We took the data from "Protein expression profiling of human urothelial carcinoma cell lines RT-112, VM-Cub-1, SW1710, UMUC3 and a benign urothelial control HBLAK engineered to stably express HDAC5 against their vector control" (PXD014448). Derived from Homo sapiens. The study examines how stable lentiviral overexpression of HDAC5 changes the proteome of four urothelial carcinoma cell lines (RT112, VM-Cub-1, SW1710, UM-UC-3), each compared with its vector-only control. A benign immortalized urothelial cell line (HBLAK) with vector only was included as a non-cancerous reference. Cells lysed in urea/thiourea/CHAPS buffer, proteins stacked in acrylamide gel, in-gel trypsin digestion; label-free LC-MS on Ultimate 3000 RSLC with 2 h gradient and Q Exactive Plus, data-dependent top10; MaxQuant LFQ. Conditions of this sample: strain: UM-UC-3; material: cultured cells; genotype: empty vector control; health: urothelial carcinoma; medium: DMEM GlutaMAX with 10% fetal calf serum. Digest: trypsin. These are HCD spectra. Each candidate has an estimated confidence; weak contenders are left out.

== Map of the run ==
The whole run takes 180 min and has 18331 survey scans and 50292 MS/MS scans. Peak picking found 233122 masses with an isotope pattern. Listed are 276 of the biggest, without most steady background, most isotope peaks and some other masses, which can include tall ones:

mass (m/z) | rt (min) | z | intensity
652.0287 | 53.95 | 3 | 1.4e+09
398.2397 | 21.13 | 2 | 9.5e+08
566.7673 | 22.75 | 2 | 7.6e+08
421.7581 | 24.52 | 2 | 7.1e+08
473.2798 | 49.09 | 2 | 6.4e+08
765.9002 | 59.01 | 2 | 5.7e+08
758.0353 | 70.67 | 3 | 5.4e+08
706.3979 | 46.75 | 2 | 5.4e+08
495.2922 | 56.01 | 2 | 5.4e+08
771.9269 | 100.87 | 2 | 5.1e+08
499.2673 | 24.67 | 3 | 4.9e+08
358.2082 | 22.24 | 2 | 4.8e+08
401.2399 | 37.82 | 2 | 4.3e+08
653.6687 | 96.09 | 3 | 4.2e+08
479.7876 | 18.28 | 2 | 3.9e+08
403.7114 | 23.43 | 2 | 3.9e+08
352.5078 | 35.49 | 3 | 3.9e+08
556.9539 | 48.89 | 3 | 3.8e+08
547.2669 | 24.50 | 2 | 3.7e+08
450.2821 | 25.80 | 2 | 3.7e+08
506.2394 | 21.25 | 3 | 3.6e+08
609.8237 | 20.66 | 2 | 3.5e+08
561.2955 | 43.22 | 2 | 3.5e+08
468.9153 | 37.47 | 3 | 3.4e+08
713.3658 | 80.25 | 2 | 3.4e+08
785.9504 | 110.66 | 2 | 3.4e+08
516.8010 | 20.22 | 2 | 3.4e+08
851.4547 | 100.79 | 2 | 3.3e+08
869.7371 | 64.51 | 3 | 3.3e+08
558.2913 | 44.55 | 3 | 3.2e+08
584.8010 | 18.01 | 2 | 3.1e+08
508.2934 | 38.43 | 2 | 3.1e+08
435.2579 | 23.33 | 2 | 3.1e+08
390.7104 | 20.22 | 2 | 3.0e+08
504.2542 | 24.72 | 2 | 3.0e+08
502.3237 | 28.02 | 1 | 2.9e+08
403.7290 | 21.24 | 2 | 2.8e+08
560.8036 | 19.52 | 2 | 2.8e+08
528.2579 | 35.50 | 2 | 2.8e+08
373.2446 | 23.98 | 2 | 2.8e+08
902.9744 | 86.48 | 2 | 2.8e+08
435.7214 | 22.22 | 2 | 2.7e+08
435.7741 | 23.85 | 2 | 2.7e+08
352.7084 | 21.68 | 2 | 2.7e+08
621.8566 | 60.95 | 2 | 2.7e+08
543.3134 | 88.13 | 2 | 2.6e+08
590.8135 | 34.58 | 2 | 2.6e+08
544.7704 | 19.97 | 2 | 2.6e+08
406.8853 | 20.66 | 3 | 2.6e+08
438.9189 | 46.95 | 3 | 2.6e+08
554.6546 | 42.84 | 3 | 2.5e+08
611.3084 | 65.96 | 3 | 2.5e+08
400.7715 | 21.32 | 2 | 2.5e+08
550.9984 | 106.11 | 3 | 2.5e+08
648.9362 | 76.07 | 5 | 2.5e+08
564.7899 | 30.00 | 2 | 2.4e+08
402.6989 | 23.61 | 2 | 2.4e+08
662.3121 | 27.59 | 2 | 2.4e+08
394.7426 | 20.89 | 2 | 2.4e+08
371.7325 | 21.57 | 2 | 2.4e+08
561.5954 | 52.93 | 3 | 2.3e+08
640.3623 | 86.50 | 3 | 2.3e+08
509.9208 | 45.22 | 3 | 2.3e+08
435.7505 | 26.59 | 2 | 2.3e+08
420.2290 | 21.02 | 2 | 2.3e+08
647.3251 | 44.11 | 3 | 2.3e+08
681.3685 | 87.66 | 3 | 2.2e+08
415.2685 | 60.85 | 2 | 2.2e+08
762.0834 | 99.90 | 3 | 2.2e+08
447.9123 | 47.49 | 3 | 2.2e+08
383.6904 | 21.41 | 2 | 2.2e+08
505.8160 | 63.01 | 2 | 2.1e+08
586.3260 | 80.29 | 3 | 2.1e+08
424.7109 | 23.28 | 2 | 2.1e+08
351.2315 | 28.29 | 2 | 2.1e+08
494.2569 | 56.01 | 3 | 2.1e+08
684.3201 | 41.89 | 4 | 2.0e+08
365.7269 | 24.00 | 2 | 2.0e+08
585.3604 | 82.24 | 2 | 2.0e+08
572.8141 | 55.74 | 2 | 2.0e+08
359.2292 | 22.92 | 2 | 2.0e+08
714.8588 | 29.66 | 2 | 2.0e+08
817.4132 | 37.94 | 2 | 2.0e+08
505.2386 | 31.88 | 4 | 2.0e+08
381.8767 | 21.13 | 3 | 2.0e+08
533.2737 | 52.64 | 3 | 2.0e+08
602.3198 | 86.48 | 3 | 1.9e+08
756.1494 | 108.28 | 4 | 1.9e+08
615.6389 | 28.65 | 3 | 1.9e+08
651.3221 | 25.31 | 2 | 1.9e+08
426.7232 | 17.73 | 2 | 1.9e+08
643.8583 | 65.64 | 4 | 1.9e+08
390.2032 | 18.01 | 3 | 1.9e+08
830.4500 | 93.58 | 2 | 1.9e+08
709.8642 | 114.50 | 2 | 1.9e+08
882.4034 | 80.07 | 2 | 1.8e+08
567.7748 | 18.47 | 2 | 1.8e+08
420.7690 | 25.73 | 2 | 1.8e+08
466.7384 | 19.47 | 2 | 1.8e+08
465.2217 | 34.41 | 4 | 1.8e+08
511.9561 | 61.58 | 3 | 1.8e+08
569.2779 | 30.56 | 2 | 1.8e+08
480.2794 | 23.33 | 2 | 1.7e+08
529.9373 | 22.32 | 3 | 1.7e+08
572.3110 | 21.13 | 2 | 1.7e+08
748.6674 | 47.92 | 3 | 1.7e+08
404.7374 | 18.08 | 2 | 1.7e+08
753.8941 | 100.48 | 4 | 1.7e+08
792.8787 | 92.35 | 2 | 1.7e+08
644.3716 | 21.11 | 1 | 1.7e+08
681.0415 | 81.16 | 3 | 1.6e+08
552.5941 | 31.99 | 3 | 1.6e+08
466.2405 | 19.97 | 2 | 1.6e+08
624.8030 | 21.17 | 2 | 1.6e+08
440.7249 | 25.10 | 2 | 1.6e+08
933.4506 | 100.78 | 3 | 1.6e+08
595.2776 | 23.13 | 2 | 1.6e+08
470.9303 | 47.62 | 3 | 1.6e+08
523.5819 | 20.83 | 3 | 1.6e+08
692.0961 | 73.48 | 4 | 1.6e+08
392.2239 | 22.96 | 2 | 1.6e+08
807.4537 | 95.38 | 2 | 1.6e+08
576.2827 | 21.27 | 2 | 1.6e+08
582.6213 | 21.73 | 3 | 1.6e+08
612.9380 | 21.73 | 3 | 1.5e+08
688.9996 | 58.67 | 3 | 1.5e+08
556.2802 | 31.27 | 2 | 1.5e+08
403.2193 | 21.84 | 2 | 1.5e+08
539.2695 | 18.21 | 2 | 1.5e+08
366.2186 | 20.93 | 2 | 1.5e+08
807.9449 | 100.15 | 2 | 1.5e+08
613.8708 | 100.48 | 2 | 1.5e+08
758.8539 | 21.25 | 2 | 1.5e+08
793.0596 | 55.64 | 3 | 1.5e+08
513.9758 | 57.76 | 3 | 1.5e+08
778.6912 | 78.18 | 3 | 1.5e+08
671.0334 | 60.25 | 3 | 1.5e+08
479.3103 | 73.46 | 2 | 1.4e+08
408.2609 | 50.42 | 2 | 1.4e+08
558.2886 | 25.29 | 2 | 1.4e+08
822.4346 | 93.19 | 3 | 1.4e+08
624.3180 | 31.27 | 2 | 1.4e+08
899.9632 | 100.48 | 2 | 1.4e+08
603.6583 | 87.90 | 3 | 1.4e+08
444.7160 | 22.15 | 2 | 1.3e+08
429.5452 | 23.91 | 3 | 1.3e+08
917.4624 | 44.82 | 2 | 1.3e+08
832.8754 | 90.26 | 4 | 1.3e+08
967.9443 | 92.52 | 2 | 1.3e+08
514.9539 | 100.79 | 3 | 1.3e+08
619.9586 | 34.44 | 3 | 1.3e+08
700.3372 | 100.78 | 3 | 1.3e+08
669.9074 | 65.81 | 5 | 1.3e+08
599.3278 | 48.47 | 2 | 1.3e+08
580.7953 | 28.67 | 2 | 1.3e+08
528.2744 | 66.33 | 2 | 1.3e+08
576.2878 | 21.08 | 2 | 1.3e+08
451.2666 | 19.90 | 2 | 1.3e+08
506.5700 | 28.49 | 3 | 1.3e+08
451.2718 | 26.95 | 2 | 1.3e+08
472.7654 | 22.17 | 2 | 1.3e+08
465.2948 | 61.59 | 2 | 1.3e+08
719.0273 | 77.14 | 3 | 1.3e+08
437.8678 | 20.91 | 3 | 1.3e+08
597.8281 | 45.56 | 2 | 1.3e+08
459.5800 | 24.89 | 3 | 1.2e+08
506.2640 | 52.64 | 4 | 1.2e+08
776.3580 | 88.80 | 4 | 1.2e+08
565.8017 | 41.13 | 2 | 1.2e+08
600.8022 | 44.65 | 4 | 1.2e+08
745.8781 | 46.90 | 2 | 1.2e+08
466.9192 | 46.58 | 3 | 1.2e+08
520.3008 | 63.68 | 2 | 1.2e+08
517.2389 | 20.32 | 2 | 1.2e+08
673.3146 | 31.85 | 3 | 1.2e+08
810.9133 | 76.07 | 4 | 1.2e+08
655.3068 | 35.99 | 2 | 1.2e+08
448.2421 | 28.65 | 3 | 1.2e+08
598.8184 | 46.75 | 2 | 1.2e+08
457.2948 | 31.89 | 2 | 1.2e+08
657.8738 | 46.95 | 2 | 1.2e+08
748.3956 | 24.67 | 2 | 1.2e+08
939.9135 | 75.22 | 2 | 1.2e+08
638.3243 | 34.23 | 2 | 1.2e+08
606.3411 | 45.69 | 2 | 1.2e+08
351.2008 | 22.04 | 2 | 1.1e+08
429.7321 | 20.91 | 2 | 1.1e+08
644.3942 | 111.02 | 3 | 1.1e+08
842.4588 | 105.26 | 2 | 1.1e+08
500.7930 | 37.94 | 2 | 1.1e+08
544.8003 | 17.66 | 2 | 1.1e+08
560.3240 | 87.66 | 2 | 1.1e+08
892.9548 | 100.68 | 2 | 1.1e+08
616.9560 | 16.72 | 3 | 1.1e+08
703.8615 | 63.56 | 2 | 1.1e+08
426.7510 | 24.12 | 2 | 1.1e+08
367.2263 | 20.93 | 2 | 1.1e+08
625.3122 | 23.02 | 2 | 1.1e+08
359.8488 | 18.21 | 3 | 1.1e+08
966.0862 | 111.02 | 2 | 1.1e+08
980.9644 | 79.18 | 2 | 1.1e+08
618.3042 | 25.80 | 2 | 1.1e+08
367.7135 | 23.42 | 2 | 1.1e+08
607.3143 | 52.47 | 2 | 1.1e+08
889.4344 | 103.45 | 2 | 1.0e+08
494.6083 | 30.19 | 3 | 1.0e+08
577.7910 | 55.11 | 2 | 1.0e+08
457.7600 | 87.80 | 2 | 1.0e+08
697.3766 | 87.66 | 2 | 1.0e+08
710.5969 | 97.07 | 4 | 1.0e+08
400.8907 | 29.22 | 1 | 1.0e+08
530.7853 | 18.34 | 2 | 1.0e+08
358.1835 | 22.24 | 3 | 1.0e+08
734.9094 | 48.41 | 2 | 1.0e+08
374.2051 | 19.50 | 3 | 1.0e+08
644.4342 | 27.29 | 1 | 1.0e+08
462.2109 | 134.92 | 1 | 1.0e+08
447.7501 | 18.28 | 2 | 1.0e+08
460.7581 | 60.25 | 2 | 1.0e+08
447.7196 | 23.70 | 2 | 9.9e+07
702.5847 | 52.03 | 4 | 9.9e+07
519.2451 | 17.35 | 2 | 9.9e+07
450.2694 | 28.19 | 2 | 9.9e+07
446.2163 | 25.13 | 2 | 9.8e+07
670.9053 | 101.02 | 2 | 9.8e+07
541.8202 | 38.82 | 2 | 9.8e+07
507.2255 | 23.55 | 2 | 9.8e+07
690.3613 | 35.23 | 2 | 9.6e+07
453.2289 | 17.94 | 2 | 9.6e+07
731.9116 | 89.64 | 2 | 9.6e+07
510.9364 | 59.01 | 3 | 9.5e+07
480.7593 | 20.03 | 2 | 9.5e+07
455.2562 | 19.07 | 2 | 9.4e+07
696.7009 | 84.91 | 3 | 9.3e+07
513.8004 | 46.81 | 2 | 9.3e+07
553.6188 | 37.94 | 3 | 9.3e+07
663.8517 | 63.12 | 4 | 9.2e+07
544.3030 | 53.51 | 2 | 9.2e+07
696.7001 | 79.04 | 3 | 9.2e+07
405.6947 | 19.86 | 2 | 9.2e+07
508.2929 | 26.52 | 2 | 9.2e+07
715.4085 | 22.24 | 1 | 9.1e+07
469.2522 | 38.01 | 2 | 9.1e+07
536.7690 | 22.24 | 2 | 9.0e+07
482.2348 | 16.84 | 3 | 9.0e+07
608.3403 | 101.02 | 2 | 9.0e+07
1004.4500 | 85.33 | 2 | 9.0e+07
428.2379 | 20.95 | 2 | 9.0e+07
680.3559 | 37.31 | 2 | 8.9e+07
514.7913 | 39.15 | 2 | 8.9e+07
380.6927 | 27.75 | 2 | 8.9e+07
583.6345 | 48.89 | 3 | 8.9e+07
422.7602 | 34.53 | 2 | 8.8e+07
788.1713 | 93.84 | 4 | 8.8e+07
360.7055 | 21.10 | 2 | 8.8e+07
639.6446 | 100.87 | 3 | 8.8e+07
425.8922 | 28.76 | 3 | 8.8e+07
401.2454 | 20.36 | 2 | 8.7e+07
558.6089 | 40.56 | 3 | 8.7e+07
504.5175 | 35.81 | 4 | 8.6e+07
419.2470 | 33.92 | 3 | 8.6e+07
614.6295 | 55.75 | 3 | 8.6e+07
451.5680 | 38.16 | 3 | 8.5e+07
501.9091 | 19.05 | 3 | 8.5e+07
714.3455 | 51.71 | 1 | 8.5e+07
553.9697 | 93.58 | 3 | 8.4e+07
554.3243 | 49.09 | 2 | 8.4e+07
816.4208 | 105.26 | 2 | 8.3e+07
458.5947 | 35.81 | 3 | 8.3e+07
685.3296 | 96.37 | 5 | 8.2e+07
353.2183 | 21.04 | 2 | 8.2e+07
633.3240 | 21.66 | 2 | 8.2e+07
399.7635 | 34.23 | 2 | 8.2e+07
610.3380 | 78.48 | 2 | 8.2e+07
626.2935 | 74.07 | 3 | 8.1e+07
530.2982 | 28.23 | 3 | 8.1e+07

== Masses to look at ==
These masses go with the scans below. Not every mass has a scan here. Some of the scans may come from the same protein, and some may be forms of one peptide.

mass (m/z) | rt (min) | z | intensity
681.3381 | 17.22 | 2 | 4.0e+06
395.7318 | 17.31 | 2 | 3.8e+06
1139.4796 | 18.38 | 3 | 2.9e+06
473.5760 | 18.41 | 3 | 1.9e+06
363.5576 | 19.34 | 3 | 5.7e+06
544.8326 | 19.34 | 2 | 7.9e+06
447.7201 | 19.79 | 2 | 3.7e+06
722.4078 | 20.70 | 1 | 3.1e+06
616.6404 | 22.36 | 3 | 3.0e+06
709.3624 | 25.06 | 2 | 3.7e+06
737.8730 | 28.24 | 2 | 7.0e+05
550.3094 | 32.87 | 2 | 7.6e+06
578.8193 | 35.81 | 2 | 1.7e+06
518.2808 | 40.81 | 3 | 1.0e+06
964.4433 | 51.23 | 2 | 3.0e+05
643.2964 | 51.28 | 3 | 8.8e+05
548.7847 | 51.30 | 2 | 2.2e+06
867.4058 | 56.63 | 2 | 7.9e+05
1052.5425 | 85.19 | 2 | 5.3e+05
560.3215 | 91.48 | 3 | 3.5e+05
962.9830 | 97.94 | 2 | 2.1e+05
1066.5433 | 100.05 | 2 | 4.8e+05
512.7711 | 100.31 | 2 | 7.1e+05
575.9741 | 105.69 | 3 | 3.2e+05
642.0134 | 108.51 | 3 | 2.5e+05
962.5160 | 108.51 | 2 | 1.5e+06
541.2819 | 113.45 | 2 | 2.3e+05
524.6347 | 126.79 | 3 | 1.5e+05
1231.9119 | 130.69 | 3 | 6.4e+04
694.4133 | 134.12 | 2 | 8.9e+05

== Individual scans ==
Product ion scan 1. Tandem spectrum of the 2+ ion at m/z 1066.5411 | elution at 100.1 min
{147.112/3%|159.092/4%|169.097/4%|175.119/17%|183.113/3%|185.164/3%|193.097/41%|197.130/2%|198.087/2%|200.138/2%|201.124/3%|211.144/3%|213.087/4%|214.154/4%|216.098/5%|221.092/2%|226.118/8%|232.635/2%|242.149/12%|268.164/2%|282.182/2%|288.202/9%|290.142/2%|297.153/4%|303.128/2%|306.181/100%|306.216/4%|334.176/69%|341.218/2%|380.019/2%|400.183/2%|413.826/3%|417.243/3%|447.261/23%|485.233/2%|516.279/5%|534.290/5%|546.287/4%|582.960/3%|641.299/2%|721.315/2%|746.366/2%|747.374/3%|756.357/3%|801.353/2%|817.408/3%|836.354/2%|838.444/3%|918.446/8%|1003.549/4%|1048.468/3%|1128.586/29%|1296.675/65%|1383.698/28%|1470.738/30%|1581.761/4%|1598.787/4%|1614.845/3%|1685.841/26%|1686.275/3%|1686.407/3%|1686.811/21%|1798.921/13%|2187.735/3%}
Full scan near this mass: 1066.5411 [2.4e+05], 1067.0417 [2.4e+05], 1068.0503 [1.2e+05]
Top hit: [Carbamidomethyl]-YLLSQSSPAPLTAAEEELR
Match probability: 85%
Next best: none found
Ions assigned: 169.097 = internal PA, 175.119 = y1, 183.113 = internal LS-H2O, 193.097 = a1, 198.087 = internal SQ-H2O, 201.124 = internal LS, 211.144 = internal PL, 216.098 = internal SQ, 221.092 = b1, 282.182 = internal APL, 288.202 = y2, 303.128 = internal SQS, 306.181 = a2, 334.176 = b2, 400.183 = internal QSSP, 417.243 = y3, 447.261 = b3, 534.290 = b4, 546.287 = y4, 746.366 = y6, 817.408 = y7, 918.446 = y8, 1128.586 = y10, 1296.675 = y12, 1383.698 = y13, 1470.738 = y14, 1581.761 = y15-NH3, 1598.787 = y15, 1685.841 = y16, 1798.921 = y17

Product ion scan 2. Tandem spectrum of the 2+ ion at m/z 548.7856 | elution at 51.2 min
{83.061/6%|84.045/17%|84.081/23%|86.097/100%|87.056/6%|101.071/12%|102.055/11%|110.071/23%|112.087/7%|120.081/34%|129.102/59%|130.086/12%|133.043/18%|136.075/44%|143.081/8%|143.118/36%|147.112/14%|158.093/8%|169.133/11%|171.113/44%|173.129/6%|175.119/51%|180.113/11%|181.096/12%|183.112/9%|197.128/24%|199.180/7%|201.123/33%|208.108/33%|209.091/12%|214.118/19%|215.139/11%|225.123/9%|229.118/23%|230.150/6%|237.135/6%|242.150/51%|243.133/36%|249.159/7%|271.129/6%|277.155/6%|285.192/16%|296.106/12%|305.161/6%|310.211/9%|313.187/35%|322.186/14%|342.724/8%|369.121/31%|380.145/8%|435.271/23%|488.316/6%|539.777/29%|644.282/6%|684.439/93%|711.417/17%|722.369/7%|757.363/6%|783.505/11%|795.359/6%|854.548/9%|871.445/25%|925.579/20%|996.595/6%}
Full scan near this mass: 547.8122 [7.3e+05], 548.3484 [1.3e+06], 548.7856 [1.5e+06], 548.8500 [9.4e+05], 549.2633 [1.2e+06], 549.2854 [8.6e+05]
Top hit: QPC[Carbamidomethyl]YILFR
Match probability: 99%
Next best: none found
Ions assigned: 84.045 = imm. Q-NH3, 86.097 = imm. L/I, 101.071 = a1, 112.087 = imm. R-NH3, 120.081 = imm. F, 133.043 = imm. C(cam), 136.075 = imm. Y, 158.093 = y1-NH3, 175.119 = y1, 208.108 = b2-H2O, 209.091 = b2-NH3, 305.161 = y2-NH3, 322.186 = y2, 369.121 = b3-NH3, 435.271 = y3, 539.777 = precursor-H2O^2, 644.282 = b5-H2O, 711.417 = y5, 757.363 = b6-H2O, 871.445 = y6
Probable co-eluting peptide: VAAAVPVIISR, 2+, precursor 548.35. Ions: 171.113 = b2, 242.150 = b3, 313.187 = b4, 488.316 = y4, 684.439 = y6, 783.505 = y7, 854.548 = y8, 925.579 = y9

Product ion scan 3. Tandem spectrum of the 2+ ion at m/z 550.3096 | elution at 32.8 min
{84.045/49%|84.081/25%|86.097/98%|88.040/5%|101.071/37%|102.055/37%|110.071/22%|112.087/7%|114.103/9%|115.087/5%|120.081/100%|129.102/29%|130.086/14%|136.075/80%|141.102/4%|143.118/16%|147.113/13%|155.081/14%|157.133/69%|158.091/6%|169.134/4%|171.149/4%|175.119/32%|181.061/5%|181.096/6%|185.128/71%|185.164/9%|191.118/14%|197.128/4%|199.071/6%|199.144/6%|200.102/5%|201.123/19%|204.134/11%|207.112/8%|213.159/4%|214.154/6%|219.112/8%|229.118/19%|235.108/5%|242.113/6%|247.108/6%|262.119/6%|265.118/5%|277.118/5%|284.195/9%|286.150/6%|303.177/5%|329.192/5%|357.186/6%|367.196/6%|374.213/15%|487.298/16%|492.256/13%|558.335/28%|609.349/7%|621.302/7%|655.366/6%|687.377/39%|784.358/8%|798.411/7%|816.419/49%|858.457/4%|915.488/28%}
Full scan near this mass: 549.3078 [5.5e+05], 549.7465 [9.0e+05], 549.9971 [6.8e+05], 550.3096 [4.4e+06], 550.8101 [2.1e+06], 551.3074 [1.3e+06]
Top hit: ALVEEALAQR
Match probability: 99%
Next best: none found
Ions assigned: 84.045 = imm. E-H2O, 86.097 = imm. L/I, 101.071 = imm. Q, 102.055 = imm. E, 112.087 = imm. R-NH3, 157.133 = a2, 158.091 = y1-NH3, 175.119 = y1, 185.128 = b2, 185.164 = internal LV-CO, 200.102 = internal AQ, 201.123 = internal VE-CO, 213.159 = internal LV, 229.118 = internal VE, 284.195 = b3, 286.150 = y2-NH3, 303.177 = y2, 357.186 = y3-NH3, 374.213 = y3, 487.298 = y4, 558.335 = y5, 687.377 = y6, 798.411 = y7-H2O, 816.419 = y7, 915.488 = y8

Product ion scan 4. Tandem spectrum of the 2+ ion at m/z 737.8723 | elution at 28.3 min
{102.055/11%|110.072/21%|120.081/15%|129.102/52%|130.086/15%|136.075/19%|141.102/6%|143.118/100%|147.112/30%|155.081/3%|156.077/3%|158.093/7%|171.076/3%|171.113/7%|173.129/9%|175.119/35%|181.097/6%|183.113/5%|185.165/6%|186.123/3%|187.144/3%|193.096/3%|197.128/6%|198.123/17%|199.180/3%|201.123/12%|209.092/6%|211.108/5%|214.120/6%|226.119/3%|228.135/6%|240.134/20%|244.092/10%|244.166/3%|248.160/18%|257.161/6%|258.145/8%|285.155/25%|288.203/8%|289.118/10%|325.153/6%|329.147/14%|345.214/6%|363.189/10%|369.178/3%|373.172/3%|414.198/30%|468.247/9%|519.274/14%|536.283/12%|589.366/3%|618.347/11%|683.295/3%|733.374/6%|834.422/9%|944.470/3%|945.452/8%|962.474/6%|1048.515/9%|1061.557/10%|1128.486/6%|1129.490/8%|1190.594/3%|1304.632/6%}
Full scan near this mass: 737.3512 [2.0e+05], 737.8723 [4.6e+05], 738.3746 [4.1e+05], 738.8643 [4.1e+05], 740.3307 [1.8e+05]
Top hit: [Carbamidomethyl]-INEVQTDVGVDTK
Match probability: 90%
Next best: none found
Ions assigned: 102.055 = imm. E, 129.102 = y1-H2O, 130.086 = y1-NH3, 143.118 = a1, 147.112 = y1, 171.113 = b1, 228.135 = internal VQ, 244.092 = internal NE, 248.160 = y2, 257.161 = a2, 285.155 = b2, 363.189 = y3, 373.172 = internal TDVG, 414.198 = b3, 519.274 = y5, 618.347 = y6, 733.374 = y7, 834.422 = y8, 944.470 = y9-H2O, 945.452 = y9-NH3, 962.474 = y9, 1061.557 = y10, 1190.594 = y11, 1304.632 = y12

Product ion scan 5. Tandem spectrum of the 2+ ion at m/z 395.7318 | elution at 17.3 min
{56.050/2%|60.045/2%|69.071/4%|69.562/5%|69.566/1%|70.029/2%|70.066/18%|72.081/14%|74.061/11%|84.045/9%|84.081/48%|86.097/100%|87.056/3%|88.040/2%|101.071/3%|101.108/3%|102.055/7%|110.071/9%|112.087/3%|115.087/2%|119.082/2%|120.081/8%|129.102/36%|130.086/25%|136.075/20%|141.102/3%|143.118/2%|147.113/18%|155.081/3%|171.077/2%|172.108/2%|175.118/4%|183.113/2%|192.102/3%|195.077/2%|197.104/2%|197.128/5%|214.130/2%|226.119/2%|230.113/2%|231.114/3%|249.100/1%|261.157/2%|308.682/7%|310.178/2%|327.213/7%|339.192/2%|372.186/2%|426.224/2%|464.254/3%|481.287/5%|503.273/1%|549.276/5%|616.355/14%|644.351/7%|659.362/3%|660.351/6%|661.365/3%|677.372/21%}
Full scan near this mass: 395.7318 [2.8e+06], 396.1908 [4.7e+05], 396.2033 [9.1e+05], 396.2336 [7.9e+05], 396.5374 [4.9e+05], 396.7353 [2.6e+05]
Top hit: IGRPGYK
Match probability: 95%
Next best: none found
Ions assigned: 70.066 = imm. P, 84.081 = imm. K-NH3, 86.097 = imm. L/I, 101.108 = imm. K, 112.087 = imm. R-NH3, 129.102 = y1-H2O, 130.086 = y1-NH3, 136.075 = imm. Y, 143.118 = a2, 147.113 = y1, 155.081 = internal PG, 214.130 = internal GR, 310.178 = y2, 327.213 = b3, 339.192 = y6^2, 464.254 = y4, 481.287 = b5, 616.355 = a6, 644.351 = b6, 660.351 = y6-NH3, 677.372 = y6

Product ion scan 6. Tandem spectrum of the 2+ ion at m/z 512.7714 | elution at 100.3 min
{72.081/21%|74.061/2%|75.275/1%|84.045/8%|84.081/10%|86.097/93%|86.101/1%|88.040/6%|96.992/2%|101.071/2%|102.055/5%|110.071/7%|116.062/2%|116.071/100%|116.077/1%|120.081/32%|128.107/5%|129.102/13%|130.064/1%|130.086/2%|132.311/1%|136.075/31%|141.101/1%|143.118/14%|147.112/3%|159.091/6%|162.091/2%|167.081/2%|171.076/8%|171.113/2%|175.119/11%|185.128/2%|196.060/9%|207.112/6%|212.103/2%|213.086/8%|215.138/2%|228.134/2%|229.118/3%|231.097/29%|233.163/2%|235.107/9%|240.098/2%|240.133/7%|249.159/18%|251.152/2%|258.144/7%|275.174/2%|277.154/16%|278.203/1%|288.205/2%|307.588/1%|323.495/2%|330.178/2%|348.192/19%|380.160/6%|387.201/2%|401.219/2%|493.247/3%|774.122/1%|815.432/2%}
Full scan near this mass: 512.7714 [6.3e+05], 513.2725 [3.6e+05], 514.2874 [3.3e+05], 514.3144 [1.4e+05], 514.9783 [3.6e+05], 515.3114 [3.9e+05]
Top hit: YIAVSFIDP
Match probability: 80%
Next best: none found
Ions assigned: 72.081 = imm. V, 86.097 = imm. L/I, 88.040 = imm. D, 116.071 = y1, 120.081 = imm. F, 136.075 = imm. Y, 143.118 = internal AV-CO, 171.113 = internal AV, 185.128 = internal IA, 207.112 = internal SF-CO, 213.086 = y2-H2O, 229.118 = internal ID, 231.097 = y2, 235.107 = internal SF, 240.133 = internal AVS-H2O, 249.159 = a2, 258.144 = internal AVS, 277.154 = b2, 330.178 = b3-H2O, 348.192 = b3

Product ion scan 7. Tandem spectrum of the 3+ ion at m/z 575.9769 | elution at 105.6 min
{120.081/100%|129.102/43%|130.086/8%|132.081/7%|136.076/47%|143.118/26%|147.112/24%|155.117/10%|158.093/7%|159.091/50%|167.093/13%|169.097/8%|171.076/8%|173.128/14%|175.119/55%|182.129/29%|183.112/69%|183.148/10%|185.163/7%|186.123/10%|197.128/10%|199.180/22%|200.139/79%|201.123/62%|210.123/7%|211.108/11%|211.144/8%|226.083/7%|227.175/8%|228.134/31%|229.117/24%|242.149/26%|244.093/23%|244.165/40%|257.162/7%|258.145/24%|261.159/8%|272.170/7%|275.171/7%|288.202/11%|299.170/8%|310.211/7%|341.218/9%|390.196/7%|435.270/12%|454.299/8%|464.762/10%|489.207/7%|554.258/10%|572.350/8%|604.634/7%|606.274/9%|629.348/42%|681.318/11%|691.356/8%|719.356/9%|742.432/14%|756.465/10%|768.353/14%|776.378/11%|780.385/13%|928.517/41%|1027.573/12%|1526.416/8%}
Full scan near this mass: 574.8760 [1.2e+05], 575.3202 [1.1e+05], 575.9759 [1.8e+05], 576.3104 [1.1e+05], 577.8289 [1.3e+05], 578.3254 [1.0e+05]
Top hit: QVDLENVWLH[Carbamidomethyl]FIR
Match probability: 90%
Next best: none found
Ions assigned: 120.081 = imm. F, 158.093 = y1-NH3, 159.091 = imm. W, 175.119 = y1, 200.139 = a2, 201.123 = internal DL-CO, 210.123 = b2-H2O, 211.108 = b2-NH3, 226.083 = internal EN-H2O, 228.134 = b2, 229.117 = internal DL, 244.093 = internal EN, 261.159 = internal FI, 288.202 = y2, 435.270 = y3, 464.762 = y6^2, 629.348 = y4, 681.318 = b6-H2O, 742.432 = y5, 780.385 = b7-H2O, 928.517 = y6, 1027.573 = y7

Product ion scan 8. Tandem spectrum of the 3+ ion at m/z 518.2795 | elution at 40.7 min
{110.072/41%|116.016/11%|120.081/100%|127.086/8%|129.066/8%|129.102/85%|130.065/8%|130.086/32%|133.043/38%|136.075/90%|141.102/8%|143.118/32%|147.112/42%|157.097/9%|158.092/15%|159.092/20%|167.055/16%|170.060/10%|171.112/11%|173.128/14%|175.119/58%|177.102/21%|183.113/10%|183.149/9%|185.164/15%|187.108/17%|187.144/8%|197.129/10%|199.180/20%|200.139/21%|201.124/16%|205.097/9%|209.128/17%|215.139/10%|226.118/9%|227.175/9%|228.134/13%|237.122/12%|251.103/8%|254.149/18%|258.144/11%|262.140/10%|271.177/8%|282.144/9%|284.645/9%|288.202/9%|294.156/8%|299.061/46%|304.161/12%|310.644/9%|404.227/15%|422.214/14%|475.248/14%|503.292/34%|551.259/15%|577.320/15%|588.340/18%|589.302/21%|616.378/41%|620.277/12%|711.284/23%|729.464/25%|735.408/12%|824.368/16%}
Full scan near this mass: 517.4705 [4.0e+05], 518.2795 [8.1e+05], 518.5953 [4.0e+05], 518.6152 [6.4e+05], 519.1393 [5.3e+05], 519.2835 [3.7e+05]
Top hit: HGVQEC[Carbamidomethyl]ILLVTQR
Match probability: 99%
Next best: none found
Ions assigned: 110.072 = imm. H, 133.043 = imm. C(cam), 158.092 = y1-NH3, 175.119 = y1, 294.156 = b3, 404.227 = y3, 422.214 = b4, 503.292 = y4, 551.259 = b5, 616.378 = y5, 711.284 = b6, 729.464 = y6, 824.368 = b7

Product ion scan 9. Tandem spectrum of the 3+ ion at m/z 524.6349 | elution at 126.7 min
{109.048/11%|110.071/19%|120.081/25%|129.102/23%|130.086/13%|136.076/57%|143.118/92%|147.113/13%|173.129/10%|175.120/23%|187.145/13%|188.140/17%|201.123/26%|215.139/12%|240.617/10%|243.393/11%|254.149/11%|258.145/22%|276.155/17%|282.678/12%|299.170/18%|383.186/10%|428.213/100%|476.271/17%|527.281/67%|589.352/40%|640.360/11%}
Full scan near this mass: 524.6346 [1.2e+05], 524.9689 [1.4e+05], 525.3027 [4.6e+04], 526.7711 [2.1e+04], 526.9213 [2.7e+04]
Top hit: [Carbamidomethyl]-LQEVIETLLSLEK
Match probability: 75%
Next best: none found
Ions assigned: 129.102 = y1-H2O, 130.086 = y1-NH3, 143.118 = a1, 147.113 = y1, 173.129 = internal LS-CO, 187.145 = internal TL-CO, 201.123 = internal LS, 215.139 = internal TL, 258.145 = y2-H2O, 276.155 = y2, 299.170 = b2, 428.213 = b3, 476.271 = y4, 527.281 = b4, 589.352 = y5, 640.360 = b5

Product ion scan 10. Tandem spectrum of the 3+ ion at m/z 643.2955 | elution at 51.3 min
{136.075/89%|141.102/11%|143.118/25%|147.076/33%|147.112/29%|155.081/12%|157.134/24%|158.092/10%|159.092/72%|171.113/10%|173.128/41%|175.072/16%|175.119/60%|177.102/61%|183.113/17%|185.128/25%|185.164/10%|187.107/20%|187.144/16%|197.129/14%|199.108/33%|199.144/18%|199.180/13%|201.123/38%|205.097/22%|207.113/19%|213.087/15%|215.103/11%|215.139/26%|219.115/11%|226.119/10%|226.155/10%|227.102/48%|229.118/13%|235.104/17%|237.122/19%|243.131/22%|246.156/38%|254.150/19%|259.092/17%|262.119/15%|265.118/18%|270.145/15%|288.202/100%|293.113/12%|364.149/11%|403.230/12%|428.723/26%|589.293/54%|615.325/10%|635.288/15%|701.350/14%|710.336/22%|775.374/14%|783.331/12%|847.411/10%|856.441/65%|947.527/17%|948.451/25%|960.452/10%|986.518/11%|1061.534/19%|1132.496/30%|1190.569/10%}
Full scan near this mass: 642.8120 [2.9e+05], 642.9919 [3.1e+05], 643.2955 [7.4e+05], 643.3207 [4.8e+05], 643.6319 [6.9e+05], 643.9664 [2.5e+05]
Top hit: SSLEELHGDANWGEDLR
Match probability: 99%
Next best: none found
Ions assigned: 147.076 = a2, 158.092 = y1-NH3, 159.092 = imm. W, 175.072 = b2, 175.119 = y1, 270.145 = b3-H2O, 288.202 = y2, 403.230 = y3, 589.293 = y5, 635.288 = y11^2, 775.374 = y6, 960.452 = y8, 1132.496 = y10

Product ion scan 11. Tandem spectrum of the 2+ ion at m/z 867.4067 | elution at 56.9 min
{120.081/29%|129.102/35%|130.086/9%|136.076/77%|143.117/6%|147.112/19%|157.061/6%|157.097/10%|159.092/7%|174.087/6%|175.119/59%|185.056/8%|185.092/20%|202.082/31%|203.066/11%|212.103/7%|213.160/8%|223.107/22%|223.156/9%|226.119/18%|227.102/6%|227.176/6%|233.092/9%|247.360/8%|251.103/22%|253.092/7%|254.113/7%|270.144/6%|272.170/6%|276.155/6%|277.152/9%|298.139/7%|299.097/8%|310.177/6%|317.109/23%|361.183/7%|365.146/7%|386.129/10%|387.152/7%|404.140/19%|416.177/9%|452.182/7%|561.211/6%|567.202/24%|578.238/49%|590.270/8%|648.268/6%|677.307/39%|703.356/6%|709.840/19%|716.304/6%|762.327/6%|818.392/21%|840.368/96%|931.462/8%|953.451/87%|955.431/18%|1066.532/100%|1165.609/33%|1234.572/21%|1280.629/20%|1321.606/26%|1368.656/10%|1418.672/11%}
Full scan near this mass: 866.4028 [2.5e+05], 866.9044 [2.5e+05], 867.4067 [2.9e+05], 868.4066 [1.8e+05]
Top hit: DSLPSSDTLDLNAEEK
Match probability: 90%
Next best: none found
Ions assigned: 129.102 = y1-H2O, 130.086 = y1-NH3, 147.112 = y1, 185.056 = b2-H2O, 203.066 = b2, 276.155 = y2, 298.139 = b3-H2O, 590.270 = y5, 703.356 = y6, 709.840 = y13^2, 818.392 = y7, 931.462 = y8, 1234.572 = y11, 1321.606 = y12, 1418.672 = y13
Probable co-eluting peptide: YSNSDVIIYVGC[Carbamidomethyl]GER, 2+, precursor 866.40. Ions: 175.119 = y1, 251.103 = b2, 361.183 = y3, 365.146 = b3, 567.202 = b5, 578.238 = y5, 840.368 = y7, 953.451 = y8, 1066.532 = y9, 1280.629 = y11

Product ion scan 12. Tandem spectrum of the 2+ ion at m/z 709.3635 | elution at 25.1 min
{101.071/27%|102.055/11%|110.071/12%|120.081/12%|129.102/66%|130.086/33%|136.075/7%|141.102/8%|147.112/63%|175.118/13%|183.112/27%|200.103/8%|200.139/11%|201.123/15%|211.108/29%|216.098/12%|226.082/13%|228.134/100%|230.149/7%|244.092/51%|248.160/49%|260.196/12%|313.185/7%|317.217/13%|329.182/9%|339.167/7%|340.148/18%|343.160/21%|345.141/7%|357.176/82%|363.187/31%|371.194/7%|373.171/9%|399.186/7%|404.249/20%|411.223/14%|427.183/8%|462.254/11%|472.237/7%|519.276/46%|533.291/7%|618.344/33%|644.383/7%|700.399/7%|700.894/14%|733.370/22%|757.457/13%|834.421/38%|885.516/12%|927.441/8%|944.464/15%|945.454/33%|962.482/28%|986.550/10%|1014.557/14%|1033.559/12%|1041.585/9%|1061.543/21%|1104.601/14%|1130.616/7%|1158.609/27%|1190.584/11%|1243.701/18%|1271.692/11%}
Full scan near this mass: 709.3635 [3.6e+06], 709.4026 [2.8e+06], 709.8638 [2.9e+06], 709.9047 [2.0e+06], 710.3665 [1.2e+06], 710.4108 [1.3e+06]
Relative to scan 4, this peptide measures about 57.02 Da lighter. The peaks in common include that scan's y3, y5, y6, y7, y8, y9, y10 and y11. Moved by the same mass: scan 4's b2 to 228.134, b3 to 357.176.
Top hit: INEVQTDVGVDTK
Match probability: 99%
Next best: none found
Ions assigned: 101.071 = imm. Q, 102.055 = imm. E, 129.102 = y1-H2O, 130.086 = y1-NH3, 147.112 = y1, 200.139 = a2, 211.108 = b2-NH3, 216.098 = internal NE-CO, 226.082 = internal NE-H2O, 228.134 = b2, 230.149 = y2-H2O, 244.092 = internal NE, 248.160 = y2, 329.182 = a3, 339.167 = b3-H2O, 340.148 = b3-NH3, 343.160 = internal NEV, 345.141 = internal QTD, 357.176 = b3, 363.187 = y3, 371.194 = internal DVGV, 373.171 = internal TDVG, 462.254 = y4, 519.276 = y5, 618.344 = y6, 733.370 = y7, 834.421 = y8, 944.464 = y9-H2O, 945.454 = y9-NH3, 962.482 = y9, 1061.543 = y10, 1190.584 = y11

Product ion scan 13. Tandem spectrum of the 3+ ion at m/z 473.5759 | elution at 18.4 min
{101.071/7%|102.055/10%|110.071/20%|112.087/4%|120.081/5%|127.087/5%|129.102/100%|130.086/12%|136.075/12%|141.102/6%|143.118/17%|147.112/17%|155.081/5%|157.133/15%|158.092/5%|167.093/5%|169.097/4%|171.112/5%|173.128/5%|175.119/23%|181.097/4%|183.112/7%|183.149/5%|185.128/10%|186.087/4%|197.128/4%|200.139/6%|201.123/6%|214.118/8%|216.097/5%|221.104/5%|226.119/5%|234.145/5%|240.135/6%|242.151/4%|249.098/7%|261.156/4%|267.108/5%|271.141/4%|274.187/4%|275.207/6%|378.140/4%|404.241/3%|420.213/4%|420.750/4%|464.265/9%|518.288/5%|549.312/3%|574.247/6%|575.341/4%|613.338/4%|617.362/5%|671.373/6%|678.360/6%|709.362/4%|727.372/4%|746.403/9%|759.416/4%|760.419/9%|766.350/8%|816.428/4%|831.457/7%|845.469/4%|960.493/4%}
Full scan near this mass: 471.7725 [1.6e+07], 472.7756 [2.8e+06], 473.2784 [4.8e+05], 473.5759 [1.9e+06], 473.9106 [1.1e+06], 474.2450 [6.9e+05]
Top hit: [Carbamidomethyl]-VGGTSDVEVNEKK
Match probability: 70%
Next best: none found
Ions assigned: 102.055 = imm. E, 129.102 = a1, 130.086 = y1-NH3, 147.112 = y1, 214.118 = b2, 216.097 = internal GGT, 271.141 = b3, 275.207 = y2, 518.288 = y4, 574.247 = b6, 617.362 = y5, 746.403 = y6, 845.469 = y7, 960.493 = y8

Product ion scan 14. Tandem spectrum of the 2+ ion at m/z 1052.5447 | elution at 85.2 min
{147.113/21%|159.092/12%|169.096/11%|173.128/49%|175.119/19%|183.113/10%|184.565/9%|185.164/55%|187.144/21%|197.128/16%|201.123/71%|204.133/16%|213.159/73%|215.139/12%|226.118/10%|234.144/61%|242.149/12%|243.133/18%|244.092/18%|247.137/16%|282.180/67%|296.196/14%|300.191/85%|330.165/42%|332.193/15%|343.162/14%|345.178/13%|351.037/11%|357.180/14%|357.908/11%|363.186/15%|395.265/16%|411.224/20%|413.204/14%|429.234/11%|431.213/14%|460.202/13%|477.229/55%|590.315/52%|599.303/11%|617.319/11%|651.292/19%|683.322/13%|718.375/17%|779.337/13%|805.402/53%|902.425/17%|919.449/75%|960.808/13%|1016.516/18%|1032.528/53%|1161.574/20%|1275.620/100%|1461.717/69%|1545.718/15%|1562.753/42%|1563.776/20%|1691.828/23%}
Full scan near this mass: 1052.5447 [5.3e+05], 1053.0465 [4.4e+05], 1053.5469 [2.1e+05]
Top hit: VLSLETSVNELNSQLNESK
Match probability: 99%
Next best: none found
Ions assigned: 147.113 = y1, 173.128 = internal LS-CO, 183.113 = internal LS-H2O, 185.164 = a2, 201.123 = internal LS, 213.159 = b2, 215.139 = internal LE-CO, 234.144 = y2, 242.149 = internal QL, 243.133 = internal LE, 244.092 = internal NE, 282.180 = b3-H2O, 300.191 = b3, 330.165 = internal SLE, 343.162 = internal VNE, 345.178 = y3-H2O, 363.186 = y3, 395.265 = b4-H2O, 431.213 = internal SLET, 460.202 = y4-NH3, 477.229 = y4, 590.315 = y5, 718.375 = y6, 805.402 = y7, 902.425 = y8-NH3, 919.449 = y8, 1032.528 = y9, 1161.574 = y10, 1275.620 = y11, 1461.717 = y13, 1545.718 = y14-NH3, 1562.753 = y14

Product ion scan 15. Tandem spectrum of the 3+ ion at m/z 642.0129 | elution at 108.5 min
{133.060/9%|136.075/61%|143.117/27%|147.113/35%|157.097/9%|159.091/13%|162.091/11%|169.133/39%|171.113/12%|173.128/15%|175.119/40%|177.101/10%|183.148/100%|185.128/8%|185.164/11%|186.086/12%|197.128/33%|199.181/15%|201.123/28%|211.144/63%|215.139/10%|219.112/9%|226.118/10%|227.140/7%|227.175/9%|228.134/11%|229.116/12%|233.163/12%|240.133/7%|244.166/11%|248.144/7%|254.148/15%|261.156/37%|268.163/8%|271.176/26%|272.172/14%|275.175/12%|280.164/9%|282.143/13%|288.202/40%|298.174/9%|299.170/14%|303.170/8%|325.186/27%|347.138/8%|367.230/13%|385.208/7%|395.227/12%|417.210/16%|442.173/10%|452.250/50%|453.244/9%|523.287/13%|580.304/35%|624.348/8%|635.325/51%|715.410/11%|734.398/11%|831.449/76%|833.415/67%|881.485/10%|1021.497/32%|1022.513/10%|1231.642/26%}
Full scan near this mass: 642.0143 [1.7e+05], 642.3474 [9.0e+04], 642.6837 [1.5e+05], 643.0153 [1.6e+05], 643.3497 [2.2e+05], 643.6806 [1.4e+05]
Top hit: [Gln->pyro-Glu]-QAVLGAGLPISTPC[Carbamidomethyl]TTINK
Match probability: 99%
Next best: none found
Ions assigned: 147.113 = y1, 186.086 = internal GAG, 254.148 = a3, 261.156 = y2, 268.163 = internal GLP, 280.164 = internal PIS-H2O, 282.143 = b3, 298.174 = internal PIS, 299.170 = internal LGAG, 395.227 = b4, 417.210 = y7^2, 452.250 = b5, 523.287 = b6, 580.304 = b7, 833.415 = y7, 1021.497 = y9, 1231.642 = y11

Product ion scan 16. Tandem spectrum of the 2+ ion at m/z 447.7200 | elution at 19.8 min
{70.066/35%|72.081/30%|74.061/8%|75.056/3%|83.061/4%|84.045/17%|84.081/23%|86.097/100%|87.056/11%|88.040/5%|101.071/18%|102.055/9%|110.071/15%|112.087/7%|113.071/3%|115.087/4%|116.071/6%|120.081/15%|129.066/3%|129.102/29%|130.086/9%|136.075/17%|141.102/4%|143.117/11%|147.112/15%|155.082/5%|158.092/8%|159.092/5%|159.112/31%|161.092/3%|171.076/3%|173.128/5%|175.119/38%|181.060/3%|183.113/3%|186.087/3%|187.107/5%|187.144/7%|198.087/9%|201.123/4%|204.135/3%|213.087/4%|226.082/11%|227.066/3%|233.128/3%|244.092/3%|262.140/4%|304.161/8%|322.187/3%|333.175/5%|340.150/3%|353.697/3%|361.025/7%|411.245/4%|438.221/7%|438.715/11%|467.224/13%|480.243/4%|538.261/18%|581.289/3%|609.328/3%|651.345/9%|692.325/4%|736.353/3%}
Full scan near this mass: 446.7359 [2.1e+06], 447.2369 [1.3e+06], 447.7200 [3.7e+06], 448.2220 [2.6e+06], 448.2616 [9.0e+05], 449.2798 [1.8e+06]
Top hit: QDLAYER
Match probability: 99%
Next best: none found
Ions assigned: 84.045 = imm. E-H2O, 86.097 = imm. L/I, 88.040 = imm. D, 101.071 = a1, 102.055 = imm. E, 112.087 = imm. R-NH3, 136.075 = imm. Y, 158.092 = y1-NH3, 175.119 = y1, 226.082 = b2-H2O, 227.066 = b2-NH3, 244.092 = b2, 304.161 = y2, 340.150 = b3-NH3, 438.715 = precursor-H2O^2, 467.224 = y3, 538.261 = y4, 651.345 = y5

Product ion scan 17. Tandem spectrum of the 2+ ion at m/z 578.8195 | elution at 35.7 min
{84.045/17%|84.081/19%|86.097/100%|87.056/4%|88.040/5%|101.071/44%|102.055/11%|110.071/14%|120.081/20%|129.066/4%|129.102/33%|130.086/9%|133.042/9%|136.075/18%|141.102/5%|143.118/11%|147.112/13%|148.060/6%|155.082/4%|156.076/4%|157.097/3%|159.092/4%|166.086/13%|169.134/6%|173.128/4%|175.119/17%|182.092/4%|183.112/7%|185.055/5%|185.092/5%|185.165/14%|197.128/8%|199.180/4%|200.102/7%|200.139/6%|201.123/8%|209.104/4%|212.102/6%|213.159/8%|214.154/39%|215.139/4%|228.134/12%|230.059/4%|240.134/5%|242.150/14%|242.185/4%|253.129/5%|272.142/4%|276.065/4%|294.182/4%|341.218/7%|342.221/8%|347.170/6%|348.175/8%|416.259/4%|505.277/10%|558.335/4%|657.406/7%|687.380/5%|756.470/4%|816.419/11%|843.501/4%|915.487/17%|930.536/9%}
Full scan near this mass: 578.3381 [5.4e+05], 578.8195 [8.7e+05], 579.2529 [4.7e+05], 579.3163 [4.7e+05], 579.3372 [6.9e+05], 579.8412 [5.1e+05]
Against scan 3, the neutral mass is about 57.02 Da heavier. The peaks in common include scan 3's y1, y5, y6, y7 and y8. Shifted by that mass: scan 3's b2 to 242.150, b3 to 341.218.
Top hit: [Carbamidomethyl]-ALVEEALAQR
Match probability: 70%
Next best: none found
Ions assigned: 84.045 = imm. E-H2O, 86.097 = imm. L/I, 101.071 = a1, 102.055 = imm. E, 129.066 = b1, 175.119 = y1, 214.154 = a2, 242.150 = b2, 341.218 = b3, 558.335 = y5, 687.380 = y6, 816.419 = y7, 915.487 = y8

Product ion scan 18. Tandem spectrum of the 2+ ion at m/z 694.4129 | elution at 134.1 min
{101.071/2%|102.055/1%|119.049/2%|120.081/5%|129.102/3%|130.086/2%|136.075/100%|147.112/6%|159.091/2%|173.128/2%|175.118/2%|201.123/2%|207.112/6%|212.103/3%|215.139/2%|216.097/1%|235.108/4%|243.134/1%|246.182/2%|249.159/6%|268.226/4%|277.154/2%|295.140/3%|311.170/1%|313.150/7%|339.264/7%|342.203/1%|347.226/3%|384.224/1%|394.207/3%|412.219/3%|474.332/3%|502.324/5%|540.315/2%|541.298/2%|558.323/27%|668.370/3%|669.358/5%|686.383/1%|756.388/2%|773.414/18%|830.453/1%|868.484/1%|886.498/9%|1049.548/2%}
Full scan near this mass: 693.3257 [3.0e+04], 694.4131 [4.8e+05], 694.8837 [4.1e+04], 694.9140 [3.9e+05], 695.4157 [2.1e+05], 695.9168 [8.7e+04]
Top hit: IQTTVTELQKVK
Match probability: 65%
Next best: SISERLSVLKGAK (confidence 5%)
The fragments do not clearly separate these candidates.
Ions assigned (best match): 101.071 = imm. Q, 102.055 = imm. E, 129.102 = y1-H2O, 130.086 = y1-NH3, 147.112 = y1, 246.182 = y2, 756.388 = b7-NH3, 773.414 = b7, 868.484 = b8-H2O, 886.498 = b8

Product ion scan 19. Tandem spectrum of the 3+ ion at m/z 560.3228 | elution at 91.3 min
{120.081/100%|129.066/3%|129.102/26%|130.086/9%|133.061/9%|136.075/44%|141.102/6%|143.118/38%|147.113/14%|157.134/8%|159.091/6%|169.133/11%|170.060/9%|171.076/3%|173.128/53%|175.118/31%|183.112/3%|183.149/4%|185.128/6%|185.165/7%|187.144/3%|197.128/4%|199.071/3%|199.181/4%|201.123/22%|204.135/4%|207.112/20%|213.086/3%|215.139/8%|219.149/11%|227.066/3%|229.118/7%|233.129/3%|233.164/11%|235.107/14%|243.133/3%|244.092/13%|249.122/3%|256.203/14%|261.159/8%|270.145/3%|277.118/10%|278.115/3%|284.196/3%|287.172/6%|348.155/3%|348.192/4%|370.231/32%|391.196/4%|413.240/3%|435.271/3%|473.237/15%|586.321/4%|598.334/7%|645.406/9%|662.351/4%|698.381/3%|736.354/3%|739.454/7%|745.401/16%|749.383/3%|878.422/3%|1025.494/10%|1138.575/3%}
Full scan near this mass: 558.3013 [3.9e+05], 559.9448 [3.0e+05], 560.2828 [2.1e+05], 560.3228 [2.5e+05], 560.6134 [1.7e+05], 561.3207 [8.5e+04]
Top hit: unidentified

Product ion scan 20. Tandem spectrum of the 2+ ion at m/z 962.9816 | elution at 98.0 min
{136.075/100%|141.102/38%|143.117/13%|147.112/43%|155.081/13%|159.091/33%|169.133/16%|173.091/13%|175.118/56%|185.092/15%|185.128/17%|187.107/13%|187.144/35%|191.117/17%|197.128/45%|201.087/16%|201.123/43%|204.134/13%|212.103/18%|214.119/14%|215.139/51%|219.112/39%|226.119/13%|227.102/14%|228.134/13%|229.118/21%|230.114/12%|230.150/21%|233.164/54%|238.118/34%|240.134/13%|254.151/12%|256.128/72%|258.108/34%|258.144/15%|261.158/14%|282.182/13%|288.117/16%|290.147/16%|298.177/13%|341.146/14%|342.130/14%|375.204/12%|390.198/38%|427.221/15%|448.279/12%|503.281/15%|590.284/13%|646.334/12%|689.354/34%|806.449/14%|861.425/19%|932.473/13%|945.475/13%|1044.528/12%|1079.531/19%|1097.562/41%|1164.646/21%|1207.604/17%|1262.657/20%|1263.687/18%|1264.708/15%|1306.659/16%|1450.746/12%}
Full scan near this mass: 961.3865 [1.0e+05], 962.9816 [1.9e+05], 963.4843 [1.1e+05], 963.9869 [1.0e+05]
Top hit: ITGEAFVQFASQE[Carbamidomethyl]LAEK
Match probability: 60%
Next best: ITGEAFVQFASQELAEK[Carbamidomethyl] (confidence 10%)
These differ only in where the modification sits.
Ions assigned (best match): 147.112 = y1, 187.144 = a2, 197.128 = b2-H2O, 215.139 = b2, 254.151 = b3-H2O, 258.144 = y2-H2O, 646.334 = y5, 861.425 = y7, 932.473 = y8, 1079.531 = y9, 1207.604 = y10, 1306.659 = y11

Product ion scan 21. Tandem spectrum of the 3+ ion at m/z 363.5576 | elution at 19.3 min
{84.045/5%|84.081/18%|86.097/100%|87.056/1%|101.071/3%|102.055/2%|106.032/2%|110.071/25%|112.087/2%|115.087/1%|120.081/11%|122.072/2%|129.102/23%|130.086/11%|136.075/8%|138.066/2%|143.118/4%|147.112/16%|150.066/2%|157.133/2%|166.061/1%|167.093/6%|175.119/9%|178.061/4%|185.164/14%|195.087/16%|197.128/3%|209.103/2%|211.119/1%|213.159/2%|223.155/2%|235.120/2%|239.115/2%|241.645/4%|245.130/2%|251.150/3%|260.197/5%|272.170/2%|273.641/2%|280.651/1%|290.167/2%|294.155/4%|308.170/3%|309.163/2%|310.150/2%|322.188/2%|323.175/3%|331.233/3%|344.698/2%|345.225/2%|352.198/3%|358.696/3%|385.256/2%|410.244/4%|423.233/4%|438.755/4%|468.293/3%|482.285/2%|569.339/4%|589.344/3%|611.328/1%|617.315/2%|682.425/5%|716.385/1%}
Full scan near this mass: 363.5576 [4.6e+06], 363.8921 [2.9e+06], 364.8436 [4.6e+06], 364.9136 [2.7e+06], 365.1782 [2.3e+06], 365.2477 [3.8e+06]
Top hit: IVGHLTHALK
Match probability: 99%
Next best: none found
Ions assigned: 84.081 = imm. K-NH3, 86.097 = imm. L/I, 110.071 = imm. H, 129.102 = y1-H2O, 130.086 = y1-NH3, 147.112 = y1, 167.093 = internal GH-CO, 185.164 = a2, 195.087 = internal GH, 209.103 = internal HA, 211.119 = internal TH-CO, 213.159 = b2, 223.155 = internal HL-CO, 239.115 = internal TH, 251.150 = internal HL, 260.197 = y2, 294.155 = internal VGH, 308.170 = internal GHL, 310.150 = internal THA, 322.188 = internal HAL, 331.233 = y3, 352.198 = internal HLT, 410.244 = y7^2, 423.233 = internal LTHA, 438.755 = y8^2, 468.293 = y4, 569.339 = y5, 682.425 = y6

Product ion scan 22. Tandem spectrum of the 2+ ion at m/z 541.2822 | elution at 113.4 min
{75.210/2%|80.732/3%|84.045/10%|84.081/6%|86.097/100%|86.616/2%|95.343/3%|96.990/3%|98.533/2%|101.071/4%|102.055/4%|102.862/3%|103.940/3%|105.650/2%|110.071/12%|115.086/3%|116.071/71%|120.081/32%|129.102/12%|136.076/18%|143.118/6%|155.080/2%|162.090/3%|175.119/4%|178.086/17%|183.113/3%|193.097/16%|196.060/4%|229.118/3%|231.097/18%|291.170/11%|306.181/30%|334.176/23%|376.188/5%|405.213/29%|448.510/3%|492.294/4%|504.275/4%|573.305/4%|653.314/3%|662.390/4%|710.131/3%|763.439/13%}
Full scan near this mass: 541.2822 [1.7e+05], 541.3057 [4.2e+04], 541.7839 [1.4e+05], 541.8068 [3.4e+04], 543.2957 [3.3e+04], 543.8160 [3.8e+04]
Top hit: [Carbamidomethyl]-YIAVSFIDP
Match probability: 65%
Next best: none found
Ions assigned: 86.097 = imm. L/I, 116.071 = y1, 120.081 = imm. F, 136.076 = imm. Y, 193.097 = a1, 229.118 = internal ID, 231.097 = y2, 306.181 = a2, 334.176 = b2, 376.188 = internal FID, 405.213 = b3, 573.305 = b5-H2O

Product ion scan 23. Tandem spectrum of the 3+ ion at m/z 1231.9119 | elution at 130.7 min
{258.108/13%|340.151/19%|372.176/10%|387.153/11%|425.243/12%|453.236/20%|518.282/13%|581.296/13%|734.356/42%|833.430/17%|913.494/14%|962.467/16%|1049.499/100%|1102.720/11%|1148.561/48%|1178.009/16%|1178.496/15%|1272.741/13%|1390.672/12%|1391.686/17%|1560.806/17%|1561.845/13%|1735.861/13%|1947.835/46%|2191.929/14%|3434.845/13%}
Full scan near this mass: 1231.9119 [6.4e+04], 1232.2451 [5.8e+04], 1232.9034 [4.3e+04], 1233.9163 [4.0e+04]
Top hit: [Gln->pyro-Glu]-QEVIQEEEEIIHEDNEWGIELVSEVSEEELK
Match probability: 90%
Next best: none found
Ions assigned: 258.108 = internal QE, 340.151 = b3, 372.176 = internal EEI, 387.153 = internal QEE, 425.243 = a4, 453.236 = b4, 518.282 = y4, 581.296 = b5, 734.356 = y6, 833.430 = y7, 962.467 = y8, 1049.499 = y9, 1148.561 = y10, 1390.672 = y12, 1391.686 = y12 13C, 1560.806 = y14, 1947.835 = b16

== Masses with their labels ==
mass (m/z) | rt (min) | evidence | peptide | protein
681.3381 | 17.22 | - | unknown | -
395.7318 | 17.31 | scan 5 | IGRPGYK | SF3A2
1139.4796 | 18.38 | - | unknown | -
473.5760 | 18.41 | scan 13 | [Carbamidomethyl]-VGGTSDVEVNEKK (uncertain) | HSPD1, if the peptide is right
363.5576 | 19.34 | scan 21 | IVGHLTHALK | ACAT1
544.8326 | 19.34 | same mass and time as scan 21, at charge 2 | IVGHLTHALK | ACAT1
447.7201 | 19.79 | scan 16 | QDLAYER | EIF3L
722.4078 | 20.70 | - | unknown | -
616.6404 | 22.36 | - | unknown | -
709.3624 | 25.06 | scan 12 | INEVQTDVGVDTK | TWF1
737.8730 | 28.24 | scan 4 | [Carbamidomethyl]-INEVQTDVGVDTK | TWF1
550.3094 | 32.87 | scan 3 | ALVEEALAQR | MYG1
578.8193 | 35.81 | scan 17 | [Carbamidomethyl]-ALVEEALAQR (uncertain) | MYG1, if the peptide is right
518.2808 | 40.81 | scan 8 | HGVQEC[Carbamidomethyl]ILLVTQR | ARHGEF2
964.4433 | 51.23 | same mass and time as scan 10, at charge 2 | SSLEELHGDANWGEDLR | SUN2
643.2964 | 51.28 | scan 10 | SSLEELHGDANWGEDLR | SUN2
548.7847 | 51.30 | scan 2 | QPC[Carbamidomethyl]YILFR | TWF1
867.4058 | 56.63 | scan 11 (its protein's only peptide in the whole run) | DSLPSSDTLDLNAEEK | MICAL3 (rests on one peptide)
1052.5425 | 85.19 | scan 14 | VLSLETSVNELNSQLNESK | EEA1
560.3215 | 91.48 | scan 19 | unknown | -
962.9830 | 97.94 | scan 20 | ITGEAFVQFASQE[Carbamidomethyl]LAEK (uncertain) | HNRNPF, if the peptide is right
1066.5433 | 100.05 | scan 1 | [Carbamidomethyl]-YLLSQSSPAPLTAAEEELR | TWF1
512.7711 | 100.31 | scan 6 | YIAVSFIDP (uncertain) | PLOD2, if the peptide is right
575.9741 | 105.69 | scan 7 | QVDLENVWLH[Carbamidomethyl]FIR | PLOD2
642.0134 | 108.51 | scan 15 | [Gln->pyro-Glu]-QAVLGAGLPISTPC[Carbamidomethyl]TTINK | ACAT1
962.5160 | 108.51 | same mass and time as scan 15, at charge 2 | [Gln->pyro-Glu]-QAVLGAGLPISTPC[Carbamidomethyl]TTINK | ACAT1
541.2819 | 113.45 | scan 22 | [Carbamidomethyl]-YIAVSFIDP (uncertain) | PLOD2, if the peptide is right
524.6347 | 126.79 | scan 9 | [Carbamidomethyl]-LQEVIETLLSLEK (uncertain) | PSMD12, if the peptide is right
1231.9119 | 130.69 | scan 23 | [Gln->pyro-Glu]-QEVIQEEEEIIHEDNEWGIELVSEVSEEELK | UBA5
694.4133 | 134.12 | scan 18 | IQTTVTELQKVK (uncertain) | EEA1, if the peptide is right

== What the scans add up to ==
- Scans 1, 2, 4 and 12: 3 peptides of Twinfilin-1 (TWF1, Q12792). These scans cover residues 65-72, 137-155 and 159-171 of its 350 residues.
- Scans 15 and 21: 2 peptides of Acetyl-CoA acetyltransferase, mitochondrial (ACAT1, P24752). These scans cover residues 106-124 and 394-403 of its 427 residues.